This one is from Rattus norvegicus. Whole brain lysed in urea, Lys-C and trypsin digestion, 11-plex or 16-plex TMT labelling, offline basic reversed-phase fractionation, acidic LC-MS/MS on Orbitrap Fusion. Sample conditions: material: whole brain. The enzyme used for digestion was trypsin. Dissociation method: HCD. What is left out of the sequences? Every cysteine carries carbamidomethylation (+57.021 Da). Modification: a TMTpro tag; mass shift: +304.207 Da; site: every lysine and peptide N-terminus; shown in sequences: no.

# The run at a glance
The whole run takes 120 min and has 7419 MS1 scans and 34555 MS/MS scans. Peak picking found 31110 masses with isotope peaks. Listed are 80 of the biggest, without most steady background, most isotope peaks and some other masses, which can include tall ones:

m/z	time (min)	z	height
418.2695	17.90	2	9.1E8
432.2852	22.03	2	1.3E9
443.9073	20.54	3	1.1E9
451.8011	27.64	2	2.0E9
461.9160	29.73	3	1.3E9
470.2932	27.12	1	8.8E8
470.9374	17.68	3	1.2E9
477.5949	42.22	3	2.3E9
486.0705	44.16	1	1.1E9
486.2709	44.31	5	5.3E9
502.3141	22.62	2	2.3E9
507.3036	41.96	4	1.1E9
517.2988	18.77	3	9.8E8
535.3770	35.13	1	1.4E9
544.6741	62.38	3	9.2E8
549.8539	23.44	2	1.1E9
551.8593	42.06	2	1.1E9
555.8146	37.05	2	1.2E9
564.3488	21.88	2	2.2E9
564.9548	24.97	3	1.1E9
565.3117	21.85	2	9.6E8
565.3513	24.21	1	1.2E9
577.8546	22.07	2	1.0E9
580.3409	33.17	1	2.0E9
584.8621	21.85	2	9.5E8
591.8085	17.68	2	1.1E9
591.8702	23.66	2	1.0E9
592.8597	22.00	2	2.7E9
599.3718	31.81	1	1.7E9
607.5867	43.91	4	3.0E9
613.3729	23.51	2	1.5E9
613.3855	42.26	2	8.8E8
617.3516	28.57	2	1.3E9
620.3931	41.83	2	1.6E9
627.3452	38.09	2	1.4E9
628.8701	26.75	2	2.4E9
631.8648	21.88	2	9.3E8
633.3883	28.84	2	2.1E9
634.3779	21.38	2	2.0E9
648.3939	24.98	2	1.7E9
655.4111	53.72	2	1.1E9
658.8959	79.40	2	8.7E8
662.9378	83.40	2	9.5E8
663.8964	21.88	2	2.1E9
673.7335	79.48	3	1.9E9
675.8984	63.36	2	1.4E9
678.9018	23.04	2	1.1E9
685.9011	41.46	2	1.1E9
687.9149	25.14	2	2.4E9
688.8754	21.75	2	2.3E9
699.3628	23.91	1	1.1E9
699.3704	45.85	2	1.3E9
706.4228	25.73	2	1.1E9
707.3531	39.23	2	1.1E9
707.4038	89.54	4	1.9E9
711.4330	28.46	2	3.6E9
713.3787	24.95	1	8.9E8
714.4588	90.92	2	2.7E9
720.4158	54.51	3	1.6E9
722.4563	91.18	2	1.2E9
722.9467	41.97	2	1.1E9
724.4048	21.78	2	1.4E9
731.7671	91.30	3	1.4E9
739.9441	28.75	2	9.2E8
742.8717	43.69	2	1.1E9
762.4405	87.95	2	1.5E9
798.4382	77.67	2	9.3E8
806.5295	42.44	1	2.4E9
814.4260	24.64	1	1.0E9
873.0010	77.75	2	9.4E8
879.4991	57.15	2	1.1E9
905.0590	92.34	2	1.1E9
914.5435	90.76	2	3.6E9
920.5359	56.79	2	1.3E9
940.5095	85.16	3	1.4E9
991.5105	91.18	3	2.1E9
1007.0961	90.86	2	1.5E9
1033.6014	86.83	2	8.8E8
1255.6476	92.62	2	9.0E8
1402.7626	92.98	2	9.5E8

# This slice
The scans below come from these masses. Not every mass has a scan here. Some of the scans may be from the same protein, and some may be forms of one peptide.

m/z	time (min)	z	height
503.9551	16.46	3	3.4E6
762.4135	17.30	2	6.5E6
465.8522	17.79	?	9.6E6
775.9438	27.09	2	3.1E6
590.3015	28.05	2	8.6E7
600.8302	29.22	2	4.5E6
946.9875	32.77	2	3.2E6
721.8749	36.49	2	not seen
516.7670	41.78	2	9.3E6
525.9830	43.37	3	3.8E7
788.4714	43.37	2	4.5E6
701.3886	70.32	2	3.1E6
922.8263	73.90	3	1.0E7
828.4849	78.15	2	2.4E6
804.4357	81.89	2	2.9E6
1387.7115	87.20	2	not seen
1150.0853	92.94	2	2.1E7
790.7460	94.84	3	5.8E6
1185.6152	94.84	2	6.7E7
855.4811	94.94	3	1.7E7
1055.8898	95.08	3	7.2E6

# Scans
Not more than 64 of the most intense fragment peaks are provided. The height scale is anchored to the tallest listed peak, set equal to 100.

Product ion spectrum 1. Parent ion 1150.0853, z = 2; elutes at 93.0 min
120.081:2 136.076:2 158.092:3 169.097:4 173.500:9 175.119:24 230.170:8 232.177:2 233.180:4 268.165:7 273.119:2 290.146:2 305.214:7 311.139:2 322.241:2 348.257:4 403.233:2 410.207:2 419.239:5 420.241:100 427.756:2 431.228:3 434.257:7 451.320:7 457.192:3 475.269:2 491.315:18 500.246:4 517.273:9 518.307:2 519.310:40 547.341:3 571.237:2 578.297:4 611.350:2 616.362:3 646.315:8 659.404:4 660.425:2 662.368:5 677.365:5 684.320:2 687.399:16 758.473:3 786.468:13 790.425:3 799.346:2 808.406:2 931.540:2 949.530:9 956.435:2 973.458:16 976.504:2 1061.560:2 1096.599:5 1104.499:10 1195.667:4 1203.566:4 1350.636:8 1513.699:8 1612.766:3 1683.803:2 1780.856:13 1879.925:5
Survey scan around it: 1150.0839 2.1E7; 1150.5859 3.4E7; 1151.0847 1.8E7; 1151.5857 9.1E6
Best hit: DVPAVYFVMPTEENIDR
Assignment confidence: near certain
Annotation: 120.081: immonium F, 136.076: immonium Y, 158.092: y1-NH3, 169.097: int PA, 175.119: y1, 268.165: int VPA, 273.119: y2-NH3, 290.146: y2, 305.214: whole tag, 311.139: int YF, 403.233: y3, 410.207: int VYF, 420.241: b1, 431.228: int PAVY, 457.192: int PTEE, 491.315: a2, 500.246: y4-NH3, 517.273: y4, 519.310: b2, 571.237: int PTEEN, 578.297: int PAVYF, 616.362: b3, 646.315: y5, 659.404: a4, 677.365: int PAVYFV, 684.320: int PTEENI, 687.399: b4, 758.473: a5, 786.468: b5, 949.530: b6, 956.435: y8-NH3, 973.458: y8, 1096.599: b7, 1104.499: y9, 1195.667: b8, 1203.566: y10, 1350.636: y11, 1513.699: y12, 1612.766: y13, 1683.803: y14, 1780.856: y15, 1879.925: y16

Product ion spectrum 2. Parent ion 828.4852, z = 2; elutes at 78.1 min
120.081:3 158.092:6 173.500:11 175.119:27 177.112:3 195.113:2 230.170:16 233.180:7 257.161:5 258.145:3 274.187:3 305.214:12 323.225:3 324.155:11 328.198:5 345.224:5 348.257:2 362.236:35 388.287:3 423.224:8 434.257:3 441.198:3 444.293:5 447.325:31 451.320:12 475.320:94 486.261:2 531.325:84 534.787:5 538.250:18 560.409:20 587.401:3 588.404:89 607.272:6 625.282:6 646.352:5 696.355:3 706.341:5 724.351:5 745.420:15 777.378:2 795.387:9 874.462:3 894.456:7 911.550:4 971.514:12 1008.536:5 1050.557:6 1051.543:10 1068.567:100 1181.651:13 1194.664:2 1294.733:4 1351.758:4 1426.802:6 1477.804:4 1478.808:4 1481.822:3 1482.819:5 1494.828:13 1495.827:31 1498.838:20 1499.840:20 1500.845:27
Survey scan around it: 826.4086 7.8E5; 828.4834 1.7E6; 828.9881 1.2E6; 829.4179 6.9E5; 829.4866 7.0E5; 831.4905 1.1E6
Best hit: GLIPPEVDSVAVR
Assignment confidence: near certain
Annotation: 158.092: y1-NH3, 175.119: y1, 195.113: int PP, 257.161: y2-NH3, 258.145: int SVA, 274.187: y2, 305.214: whole tag, 324.155: int PPE, 328.198: y3-NH3, 345.224: y3, 362.236: b1, 423.224: int PPEV, 441.198: int PEVD, 444.293: y4, 447.325: a2, 475.320: b2, 486.261: y9++, 531.325: y5, 534.787: y10++, 538.250: int PPEVD, 560.409: a3, 588.404: b3, 625.282: int PPEVDS, 646.352: y6, 745.420: y7, 874.462: y8, 911.550: b6, 971.514: y9, 1050.557: y10-H2O, 1051.543: y10-NH3, 1068.567: y10, 1181.651: y11, 1194.664: b9-H2O, 1294.733: y12

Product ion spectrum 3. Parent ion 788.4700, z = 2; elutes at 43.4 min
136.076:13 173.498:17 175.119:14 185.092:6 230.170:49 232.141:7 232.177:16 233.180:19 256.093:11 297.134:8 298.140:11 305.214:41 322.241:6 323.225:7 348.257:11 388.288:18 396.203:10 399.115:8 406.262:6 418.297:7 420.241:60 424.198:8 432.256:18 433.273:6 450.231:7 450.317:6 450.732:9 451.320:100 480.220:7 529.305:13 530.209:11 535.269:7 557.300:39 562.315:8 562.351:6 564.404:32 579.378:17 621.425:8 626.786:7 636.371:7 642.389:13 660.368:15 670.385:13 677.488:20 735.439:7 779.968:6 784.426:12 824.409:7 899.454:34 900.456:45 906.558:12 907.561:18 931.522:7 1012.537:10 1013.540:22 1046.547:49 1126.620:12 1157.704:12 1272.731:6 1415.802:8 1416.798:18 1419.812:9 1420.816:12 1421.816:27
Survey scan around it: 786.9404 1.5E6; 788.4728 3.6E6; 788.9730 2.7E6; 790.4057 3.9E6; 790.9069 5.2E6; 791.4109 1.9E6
Best hit: DHINDIIK
Assignment confidence: near certain
Annotation: 305.214: whole tag, 420.241: b1, 450.231: b5++, 451.320: y1, 480.220: int HIND, 529.305: a2, 557.300: b2, 564.404: y2, 642.389: a3, 670.385: b3, 677.488: y3, 784.426: b4, 899.454: b5, 906.558: y5, 1012.537: b6

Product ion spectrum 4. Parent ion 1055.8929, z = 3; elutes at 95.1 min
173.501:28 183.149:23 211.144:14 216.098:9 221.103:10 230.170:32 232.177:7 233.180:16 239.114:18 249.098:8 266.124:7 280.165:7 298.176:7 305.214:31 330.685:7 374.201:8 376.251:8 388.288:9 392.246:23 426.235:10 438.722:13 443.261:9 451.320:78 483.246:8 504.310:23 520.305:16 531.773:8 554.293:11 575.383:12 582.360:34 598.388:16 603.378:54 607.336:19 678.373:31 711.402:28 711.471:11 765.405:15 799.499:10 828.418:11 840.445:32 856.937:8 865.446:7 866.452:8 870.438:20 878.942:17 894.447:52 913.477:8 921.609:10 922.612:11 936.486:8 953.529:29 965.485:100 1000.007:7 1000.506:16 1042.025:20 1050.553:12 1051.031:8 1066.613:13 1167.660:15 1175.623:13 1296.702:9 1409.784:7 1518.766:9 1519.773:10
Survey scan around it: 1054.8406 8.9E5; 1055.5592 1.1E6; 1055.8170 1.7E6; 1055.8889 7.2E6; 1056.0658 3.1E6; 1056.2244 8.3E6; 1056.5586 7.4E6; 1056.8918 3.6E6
Best hit: SQSASEAPLSQQHTLETLLEEMK
Assignment confidence: near certain
Annotation: 183.149: int PL-CO, 211.144: int PL, 216.098: int QS, 221.103: int HT-H2O, 239.114: int HT, 266.124: int QH, 280.165: int PLS-H2O, 298.176: int PLS, 305.214: whole tag, 392.246: b1, 426.235: int PLSQ, 451.320: y1, 520.305: b2, 554.293: int PLSQQ, 582.360: y2, 607.336: b3, 678.373: b4, 711.402: y3, 765.405: b5, 828.418: b13++, 840.445: y4, 866.452: a6, 878.942: b14++, 894.447: b6, 953.529: y5, 965.485: b7, 1000.007: b16++, 1000.506: b16++ iso1, 1042.025: b17-NH3++, 1066.613: y6, 1167.660: y7, 1175.623: b9, 1296.702: y8, 1409.784: y9, 1518.766: b12, 1519.773: b12 iso1

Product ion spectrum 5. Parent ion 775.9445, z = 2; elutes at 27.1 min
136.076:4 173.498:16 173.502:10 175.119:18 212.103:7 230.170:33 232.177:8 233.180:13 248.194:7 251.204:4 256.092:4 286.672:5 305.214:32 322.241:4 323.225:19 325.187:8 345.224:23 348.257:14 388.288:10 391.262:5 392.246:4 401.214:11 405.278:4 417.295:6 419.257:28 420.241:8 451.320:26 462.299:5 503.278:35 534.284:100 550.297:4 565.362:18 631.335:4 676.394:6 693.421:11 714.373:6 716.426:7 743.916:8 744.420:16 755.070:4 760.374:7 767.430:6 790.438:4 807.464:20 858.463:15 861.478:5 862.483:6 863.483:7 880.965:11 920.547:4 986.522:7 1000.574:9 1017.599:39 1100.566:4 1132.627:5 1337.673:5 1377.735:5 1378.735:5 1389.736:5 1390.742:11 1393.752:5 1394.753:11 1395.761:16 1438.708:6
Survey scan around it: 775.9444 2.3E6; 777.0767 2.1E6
Best hit: NDPLNQNK
Assignment confidence: near certain
Annotation: 305.214: whole tag, 325.187: int PLN, 391.262: a1, 419.257: b1, 451.320: y1, 534.284: b2, 565.362: y2, 631.335: b3, 676.394: y3-NH3, 693.421: y3, 716.426: a4, 744.420: b4, 767.430: precursor-NH3++, 790.438: y4-NH3, 807.464: y4, 858.463: b5, 920.547: y5, 986.522: b6, 1000.574: y6-NH3, 1017.599: y6, 1100.566: b7, 1132.627: y7

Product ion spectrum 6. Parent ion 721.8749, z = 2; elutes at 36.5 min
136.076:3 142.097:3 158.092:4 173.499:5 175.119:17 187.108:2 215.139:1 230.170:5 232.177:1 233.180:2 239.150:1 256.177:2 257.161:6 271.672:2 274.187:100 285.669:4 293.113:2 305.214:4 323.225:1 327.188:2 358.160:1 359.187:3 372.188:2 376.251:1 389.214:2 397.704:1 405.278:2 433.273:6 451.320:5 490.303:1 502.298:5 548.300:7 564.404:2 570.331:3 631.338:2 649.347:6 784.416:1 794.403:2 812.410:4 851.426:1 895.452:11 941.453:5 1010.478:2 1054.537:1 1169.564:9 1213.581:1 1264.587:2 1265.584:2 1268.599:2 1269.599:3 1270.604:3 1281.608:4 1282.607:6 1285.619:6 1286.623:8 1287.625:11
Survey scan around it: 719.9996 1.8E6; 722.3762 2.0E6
Best hit: QDTYELDVR
Assignment confidence: near certain
Annotation: 136.076: immonium Y, 158.092: y1-NH3, 175.119: y1, 256.177: y2-H2O, 257.161: y2-NH3, 274.187: y2, 293.113: int YE, 305.214: whole tag, 358.160: int ELD, 372.188: y3-NH3, 389.214: y3, 397.704: y6++, 405.278: a1, 433.273: b1, 502.298: y4, 548.300: b2, 631.338: y5, 649.347: b3, 784.416: a4, 794.403: y6, 812.410: b4, 895.452: y7, 941.453: b5, 1010.478: y8, 1054.537: b6, 1169.564: b7

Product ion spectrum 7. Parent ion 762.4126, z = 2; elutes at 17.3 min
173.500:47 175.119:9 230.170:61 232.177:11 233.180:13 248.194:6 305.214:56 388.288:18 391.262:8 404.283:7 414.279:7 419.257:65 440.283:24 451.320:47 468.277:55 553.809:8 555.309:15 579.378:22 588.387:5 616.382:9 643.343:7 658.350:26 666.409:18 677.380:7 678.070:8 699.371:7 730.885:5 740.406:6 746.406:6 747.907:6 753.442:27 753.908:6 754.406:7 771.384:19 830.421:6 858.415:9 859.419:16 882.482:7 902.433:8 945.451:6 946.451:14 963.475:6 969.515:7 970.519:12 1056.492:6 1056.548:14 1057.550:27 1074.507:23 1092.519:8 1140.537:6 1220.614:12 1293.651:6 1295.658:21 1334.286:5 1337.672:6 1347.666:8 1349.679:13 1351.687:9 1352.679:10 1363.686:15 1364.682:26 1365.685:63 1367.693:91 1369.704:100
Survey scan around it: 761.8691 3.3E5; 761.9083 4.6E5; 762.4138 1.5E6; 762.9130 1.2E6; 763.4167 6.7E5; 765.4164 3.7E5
Best hit: YSSESSQK
Assignment confidence: near certain
Annotation: 305.214: whole tag, 440.283: a1, 451.320: y1, 468.277: b1, 555.309: b2, 579.378: y2, 666.409: y3, 753.442: y4, 771.384: b4, 830.421: a5, 858.415: b5, 882.482: y5, 945.451: b6, 969.515: y6, 1056.548: y7

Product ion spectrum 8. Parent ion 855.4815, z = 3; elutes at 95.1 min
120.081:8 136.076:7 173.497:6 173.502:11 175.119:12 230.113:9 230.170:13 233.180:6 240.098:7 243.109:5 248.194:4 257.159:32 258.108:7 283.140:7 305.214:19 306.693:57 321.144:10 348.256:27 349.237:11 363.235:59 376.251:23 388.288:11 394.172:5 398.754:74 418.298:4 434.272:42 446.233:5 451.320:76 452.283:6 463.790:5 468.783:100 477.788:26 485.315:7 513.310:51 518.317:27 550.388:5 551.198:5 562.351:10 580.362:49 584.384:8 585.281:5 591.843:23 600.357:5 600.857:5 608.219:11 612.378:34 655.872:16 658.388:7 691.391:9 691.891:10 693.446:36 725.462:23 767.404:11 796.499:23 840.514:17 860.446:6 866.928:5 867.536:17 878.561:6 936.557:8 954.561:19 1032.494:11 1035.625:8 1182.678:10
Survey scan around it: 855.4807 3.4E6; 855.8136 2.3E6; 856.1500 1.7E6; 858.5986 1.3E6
Best hit: AHVLAASVEQATQNFLEK
Assignment confidence: very likely
Annotation: 120.081: immonium F, 230.113: int TQ, 240.098: int EQ-H2O, 243.109: int QN, 257.159: b2++, 258.108: int EQ, 305.214: whole tag, 306.693: b3++, 348.256: a1, 363.235: b4++, 376.251: b1, 398.754: b5++, 434.272: b6++, 451.320: y1, 468.783: b7-H2O++, 477.788: b7++, 485.315: a2, 513.310: b2, 518.317: b8-H2O++, 562.351: y2-H2O, 580.362: y2, 584.384: a3, 591.843: b9++, 612.378: b3, 655.872: b10++, 691.391: b11++, 691.891: b11++ iso1, 693.446: y3, 725.462: b4, 796.499: b5, 840.514: y4, 867.536: b6, 936.557: b7-H2O, 954.561: b7, 1035.625: b8-H2O, 1182.678: b9

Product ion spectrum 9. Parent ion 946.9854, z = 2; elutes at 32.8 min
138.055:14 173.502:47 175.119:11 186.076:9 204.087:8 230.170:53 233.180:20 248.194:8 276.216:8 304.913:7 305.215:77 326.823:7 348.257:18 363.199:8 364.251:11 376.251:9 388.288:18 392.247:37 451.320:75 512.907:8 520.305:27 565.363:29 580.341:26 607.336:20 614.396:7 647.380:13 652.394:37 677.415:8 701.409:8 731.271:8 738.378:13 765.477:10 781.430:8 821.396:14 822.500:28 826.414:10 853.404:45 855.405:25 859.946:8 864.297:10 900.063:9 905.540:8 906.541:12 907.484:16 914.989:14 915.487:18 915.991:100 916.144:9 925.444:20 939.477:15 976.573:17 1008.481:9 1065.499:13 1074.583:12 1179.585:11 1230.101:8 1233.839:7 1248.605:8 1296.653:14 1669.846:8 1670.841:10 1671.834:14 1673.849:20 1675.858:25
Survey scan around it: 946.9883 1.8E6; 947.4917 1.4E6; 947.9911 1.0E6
Best hit: SQSMDAM[Oxidation]GLSNK
Assignment confidence: near certain
Annotation: 305.215: whole tag, 364.251: a1, 392.247: b1, 451.320: y1, 520.305: b2, 565.363: y2, 607.336: b3, 652.394: y3, 738.378: b4, 765.477: y4, 822.500: y5, 853.404: b5, 905.540: y6-CH4SO, 914.989: precursor-CH4SO++, 915.487: precursor-CH4SO++ iso1, 976.573: y7-CH4SO

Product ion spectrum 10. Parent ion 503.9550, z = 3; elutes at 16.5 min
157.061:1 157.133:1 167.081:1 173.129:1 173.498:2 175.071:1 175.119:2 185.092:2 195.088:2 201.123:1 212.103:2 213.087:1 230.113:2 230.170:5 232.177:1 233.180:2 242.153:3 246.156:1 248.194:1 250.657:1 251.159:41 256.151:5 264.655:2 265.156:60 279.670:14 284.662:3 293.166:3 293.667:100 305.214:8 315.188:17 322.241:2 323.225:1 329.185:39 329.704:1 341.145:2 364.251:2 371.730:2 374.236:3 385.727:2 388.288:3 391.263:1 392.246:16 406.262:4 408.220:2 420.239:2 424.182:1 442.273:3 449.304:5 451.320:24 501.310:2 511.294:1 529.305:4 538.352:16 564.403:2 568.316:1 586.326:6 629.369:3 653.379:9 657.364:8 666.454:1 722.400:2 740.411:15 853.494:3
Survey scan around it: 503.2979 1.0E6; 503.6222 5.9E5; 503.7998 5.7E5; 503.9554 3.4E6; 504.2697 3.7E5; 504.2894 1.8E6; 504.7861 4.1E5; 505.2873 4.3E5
Best hit: SHGALSDSK
Assignment confidence: near certain
Annotation: 173.129: int LS-CO, 195.088: int HG, 201.123: int LS, 256.151: b2-H2O++, 265.156: b2++, 284.662: b3-H2O++, 293.667: b3++, 305.214: whole tag, 329.185: b4++, 364.251: a1, 385.727: b5++, 392.246: b1, 420.239: b6-H2O++, 451.320: y1, 501.310: a2, 511.294: b2-H2O, 529.305: b2, 538.352: y2, 568.316: b3-H2O, 586.326: b3, 629.369: a4, 653.379: y3, 657.364: b4, 722.400: y4-H2O, 740.411: y4, 853.494: y5

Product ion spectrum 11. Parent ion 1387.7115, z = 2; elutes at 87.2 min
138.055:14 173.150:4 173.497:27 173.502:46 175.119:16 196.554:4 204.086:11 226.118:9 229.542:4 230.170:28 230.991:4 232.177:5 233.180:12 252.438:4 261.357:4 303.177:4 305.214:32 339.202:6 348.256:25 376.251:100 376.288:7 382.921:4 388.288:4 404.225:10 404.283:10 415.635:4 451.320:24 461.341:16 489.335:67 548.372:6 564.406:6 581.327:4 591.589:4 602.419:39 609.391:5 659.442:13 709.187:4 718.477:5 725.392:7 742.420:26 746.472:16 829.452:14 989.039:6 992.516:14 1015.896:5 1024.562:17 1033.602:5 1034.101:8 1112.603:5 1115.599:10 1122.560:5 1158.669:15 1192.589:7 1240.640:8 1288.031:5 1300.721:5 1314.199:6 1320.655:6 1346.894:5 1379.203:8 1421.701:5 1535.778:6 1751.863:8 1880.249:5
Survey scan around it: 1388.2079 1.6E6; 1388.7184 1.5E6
Best hit: AILGSYDSELTQAEYSPQLTQR
Assignment confidence: near certain
Annotation: 175.119: y1, 226.118: int PQ, 303.177: y2, 305.214: whole tag, 339.202: int PQL, 348.256: a1, 376.251: b1, 404.225: y3, 461.341: a2, 489.335: b2, 602.419: b3, 659.442: b4, 718.477: a5, 725.392: y6-NH3, 742.420: y6, 746.472: b5, 829.452: y7, 992.516: y8, 1024.562: b7, 1192.589: y10, 1240.640: b9, 1320.655: y11, 1379.203: precursor-NH3++, 1421.701: y12

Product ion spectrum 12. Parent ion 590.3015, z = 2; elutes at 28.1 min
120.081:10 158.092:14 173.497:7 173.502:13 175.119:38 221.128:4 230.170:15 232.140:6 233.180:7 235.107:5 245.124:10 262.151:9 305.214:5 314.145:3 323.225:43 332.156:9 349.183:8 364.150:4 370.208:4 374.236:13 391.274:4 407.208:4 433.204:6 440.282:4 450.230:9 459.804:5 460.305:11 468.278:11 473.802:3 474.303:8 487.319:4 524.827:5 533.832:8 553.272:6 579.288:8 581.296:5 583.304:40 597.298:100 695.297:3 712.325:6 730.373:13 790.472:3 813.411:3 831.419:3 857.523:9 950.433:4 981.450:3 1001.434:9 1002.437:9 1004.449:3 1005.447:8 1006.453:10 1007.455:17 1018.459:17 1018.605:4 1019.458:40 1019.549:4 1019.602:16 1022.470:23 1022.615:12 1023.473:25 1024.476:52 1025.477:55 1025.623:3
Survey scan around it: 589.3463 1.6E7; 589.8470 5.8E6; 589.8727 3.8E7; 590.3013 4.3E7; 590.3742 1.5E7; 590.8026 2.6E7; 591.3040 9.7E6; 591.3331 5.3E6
Best hit: YDFTSSR
Assignment confidence: near certain
Annotation: 120.081: immonium F, 158.092: y1-NH3, 175.119: y1, 245.124: y2-NH3, 262.151: y2, 305.214: whole tag, 332.156: y3-NH3, 349.183: y3, 364.150: int DFT, 433.204: y4-NH3, 440.282: a1, 450.230: y4, 468.278: b1, 579.288: y5-H2O, 581.296: precursor-H2O++, 583.304: b2, 597.298: y5, 695.297: y6-NH3, 712.325: y6, 730.373: b3, 813.411: b4-H2O, 831.419: b4

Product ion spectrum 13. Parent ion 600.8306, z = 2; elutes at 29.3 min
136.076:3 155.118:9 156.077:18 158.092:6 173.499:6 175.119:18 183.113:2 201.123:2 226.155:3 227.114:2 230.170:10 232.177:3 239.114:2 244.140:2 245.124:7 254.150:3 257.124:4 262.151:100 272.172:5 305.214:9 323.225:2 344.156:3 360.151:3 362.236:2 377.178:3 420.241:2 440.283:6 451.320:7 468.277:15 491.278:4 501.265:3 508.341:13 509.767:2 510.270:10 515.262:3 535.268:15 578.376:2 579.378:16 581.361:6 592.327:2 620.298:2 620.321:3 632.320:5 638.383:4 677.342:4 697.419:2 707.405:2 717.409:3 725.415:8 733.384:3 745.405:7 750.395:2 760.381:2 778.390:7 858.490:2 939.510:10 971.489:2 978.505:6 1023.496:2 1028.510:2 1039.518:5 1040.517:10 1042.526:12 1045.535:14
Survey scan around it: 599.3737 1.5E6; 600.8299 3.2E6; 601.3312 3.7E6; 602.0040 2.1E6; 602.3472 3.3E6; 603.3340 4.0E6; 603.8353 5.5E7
Best hit: YLGSVDSR
Assignment confidence: near certain
Annotation: 136.076: immonium Y, 158.092: y1-NH3, 175.119: y1, 244.140: y2-H2O, 245.124: y2-NH3, 262.151: y2, 305.214: whole tag, 360.151: y3-NH3, 377.178: y3, 440.283: a1, 468.277: b1, 581.361: b2, 620.298: y6, 638.383: b3, 697.419: a4, 707.405: b4-H2O, 725.415: b4, 733.384: y7, 939.510: b6

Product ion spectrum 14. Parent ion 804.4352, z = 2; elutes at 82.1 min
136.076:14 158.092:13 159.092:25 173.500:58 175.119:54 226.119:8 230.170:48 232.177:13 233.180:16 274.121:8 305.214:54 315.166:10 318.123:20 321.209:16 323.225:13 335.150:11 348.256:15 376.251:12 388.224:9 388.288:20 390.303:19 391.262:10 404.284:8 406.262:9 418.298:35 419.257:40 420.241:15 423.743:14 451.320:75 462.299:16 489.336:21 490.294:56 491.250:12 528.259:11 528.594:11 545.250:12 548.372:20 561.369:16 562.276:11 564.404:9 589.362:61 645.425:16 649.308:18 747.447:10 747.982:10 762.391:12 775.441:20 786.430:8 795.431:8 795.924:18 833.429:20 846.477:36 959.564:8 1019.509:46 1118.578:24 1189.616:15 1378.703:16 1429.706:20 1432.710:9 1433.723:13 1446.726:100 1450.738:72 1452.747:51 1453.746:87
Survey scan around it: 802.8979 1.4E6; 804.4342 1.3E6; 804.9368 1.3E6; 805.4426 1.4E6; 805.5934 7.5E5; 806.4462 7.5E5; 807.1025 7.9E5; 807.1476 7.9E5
Best hit: NAVWALSNLCR
Assignment confidence: near certain
Annotation: 158.092: y1-NH3, 159.092: immonium W, 175.119: y1, 305.214: whole tag, 315.166: int LSN, 318.123: y2-NH3, 335.150: y2, 391.262: a1, 419.257: b1, 462.299: a2, 490.294: b2, 545.250: y4-NH3, 561.369: a3, 562.276: y4, 589.362: b3, 649.308: y5, 747.447: a4, 762.391: y6, 775.441: b4, 795.431: precursor-H2O++, 795.924: precursor-NH3++, 833.429: y7, 846.477: b5, 959.564: b6, 1019.509: y8, 1118.578: y9, 1189.616: y10

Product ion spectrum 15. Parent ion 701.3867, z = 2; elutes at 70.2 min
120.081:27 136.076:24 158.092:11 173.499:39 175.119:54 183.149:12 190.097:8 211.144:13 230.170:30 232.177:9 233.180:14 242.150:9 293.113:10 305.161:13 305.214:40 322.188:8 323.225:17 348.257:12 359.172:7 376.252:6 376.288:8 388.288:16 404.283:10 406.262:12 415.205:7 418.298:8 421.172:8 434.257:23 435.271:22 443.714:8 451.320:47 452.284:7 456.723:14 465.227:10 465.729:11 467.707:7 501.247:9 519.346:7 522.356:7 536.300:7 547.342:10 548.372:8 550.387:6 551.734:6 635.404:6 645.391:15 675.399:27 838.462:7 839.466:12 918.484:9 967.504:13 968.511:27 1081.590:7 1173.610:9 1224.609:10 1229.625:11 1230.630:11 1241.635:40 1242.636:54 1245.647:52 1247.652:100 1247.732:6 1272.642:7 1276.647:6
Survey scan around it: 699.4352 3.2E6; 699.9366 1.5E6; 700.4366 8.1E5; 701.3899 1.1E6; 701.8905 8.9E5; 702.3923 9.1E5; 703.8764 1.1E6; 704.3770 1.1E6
Best hit: EIQYEIFR
Assignment confidence: near certain
Annotation: 120.081: immonium F, 136.076: immonium Y, 158.092: y1-NH3, 175.119: y1, 305.161: y2-NH3, 305.214: whole tag, 322.188: y2, 406.262: a1, 421.172: int QYE, 434.257: b1, 435.271: y3, 519.346: a2, 547.342: b2, 675.399: b3, 838.462: b4, 967.504: b5, 968.511: y7

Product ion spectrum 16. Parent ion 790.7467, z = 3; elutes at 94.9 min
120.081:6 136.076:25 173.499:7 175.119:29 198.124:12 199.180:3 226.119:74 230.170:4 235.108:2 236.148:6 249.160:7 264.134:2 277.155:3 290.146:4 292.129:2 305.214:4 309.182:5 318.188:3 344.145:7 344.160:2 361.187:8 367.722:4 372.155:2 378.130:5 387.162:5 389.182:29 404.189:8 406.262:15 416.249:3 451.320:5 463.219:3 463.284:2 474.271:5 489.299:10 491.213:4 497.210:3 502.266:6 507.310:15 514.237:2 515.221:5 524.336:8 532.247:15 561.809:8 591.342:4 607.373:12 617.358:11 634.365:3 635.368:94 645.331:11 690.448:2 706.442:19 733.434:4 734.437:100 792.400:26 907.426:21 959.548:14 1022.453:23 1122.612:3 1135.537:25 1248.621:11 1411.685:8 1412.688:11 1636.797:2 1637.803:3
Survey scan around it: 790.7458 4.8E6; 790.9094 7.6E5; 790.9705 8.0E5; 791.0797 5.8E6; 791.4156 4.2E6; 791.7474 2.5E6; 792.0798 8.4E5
Best hit: TTQVPQYILDDFIQNDR
Assignment confidence: near certain
Annotation: 120.081: immonium F, 136.076: immonium Y, 175.119: y1, 198.124: int PQ-CO, 226.119: int PQ, 249.160: int YI-CO, 264.134: int QY-CO, 277.155: int YI, 290.146: y2, 292.129: int QY, 305.214: whole tag, 344.145: int LDD, 378.130: int DDF, 387.162: y3-NH3, 389.182: int PQY, 404.189: y3, 406.262: b1, 489.299: b2-H2O, 491.213: int LDDF, 502.266: int PQYI, 507.310: b2, 514.237: y4-H2O, 515.221: y4-NH3, 532.247: y4, 607.373: a3, 617.358: b3-H2O, 635.368: b3, 645.331: y5, 706.442: a4, 734.437: b4, 792.400: y6, 907.426: y7, 959.548: b6, 1022.453: y8, 1122.612: b7, 1135.537: y9, 1248.621: y10, 1411.685: y11, 1412.688: y11 iso1, 1636.797: y13, 1637.803: y13 iso1

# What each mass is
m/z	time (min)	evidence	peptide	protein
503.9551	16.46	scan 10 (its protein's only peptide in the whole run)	SHGALSDSK	Cdkl5 (rests on one peptide)
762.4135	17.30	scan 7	YSSESSQK	Pclo
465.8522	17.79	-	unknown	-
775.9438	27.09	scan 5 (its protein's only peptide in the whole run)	NDPLNQNK	RCG46680, isoform CRA_b (A6IY09) (rests on one peptide)
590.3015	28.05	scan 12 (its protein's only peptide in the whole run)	YDFTSSR	Tecr (rests on one peptide)
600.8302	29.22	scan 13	YLGSVDSR	Pacs1
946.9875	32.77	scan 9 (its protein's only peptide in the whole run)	SQSMDAM[Oxidation]GLSNK	Rap1gap (rests on one peptide)
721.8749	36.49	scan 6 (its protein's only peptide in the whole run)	QDTYELDVR	Pcdh8 (rests on one peptide)
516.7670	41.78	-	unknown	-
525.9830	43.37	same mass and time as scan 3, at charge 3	DHINDIIK	Iqgap1
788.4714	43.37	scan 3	DHINDIIK	Iqgap1
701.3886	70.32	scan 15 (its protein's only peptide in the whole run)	EIQYEIFR	Tenm3 (rests on one peptide)
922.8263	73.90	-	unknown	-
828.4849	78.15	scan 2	GLIPPEVDSVAVR	Engase
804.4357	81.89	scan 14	NAVWALSNLCR	Kpna1 (or a close relative)
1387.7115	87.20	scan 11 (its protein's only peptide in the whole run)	AILGSYDSELTQAEYSPQLTQR	Mad1l1 (rests on one peptide)
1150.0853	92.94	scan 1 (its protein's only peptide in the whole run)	DVPAVYFVMPTEENIDR	Scfd1 (rests on one peptide)
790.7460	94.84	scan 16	TTQVPQYILDDFIQNDR	Dhx9
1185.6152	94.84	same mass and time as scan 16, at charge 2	TTQVPQYILDDFIQNDR	Dhx9
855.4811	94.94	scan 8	AHVLAASVEQATQNFLEK	Ctnna2
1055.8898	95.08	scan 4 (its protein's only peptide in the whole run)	SQSASEAPLSQQHTLETLLEEMK	Coro6 (rests on one peptide)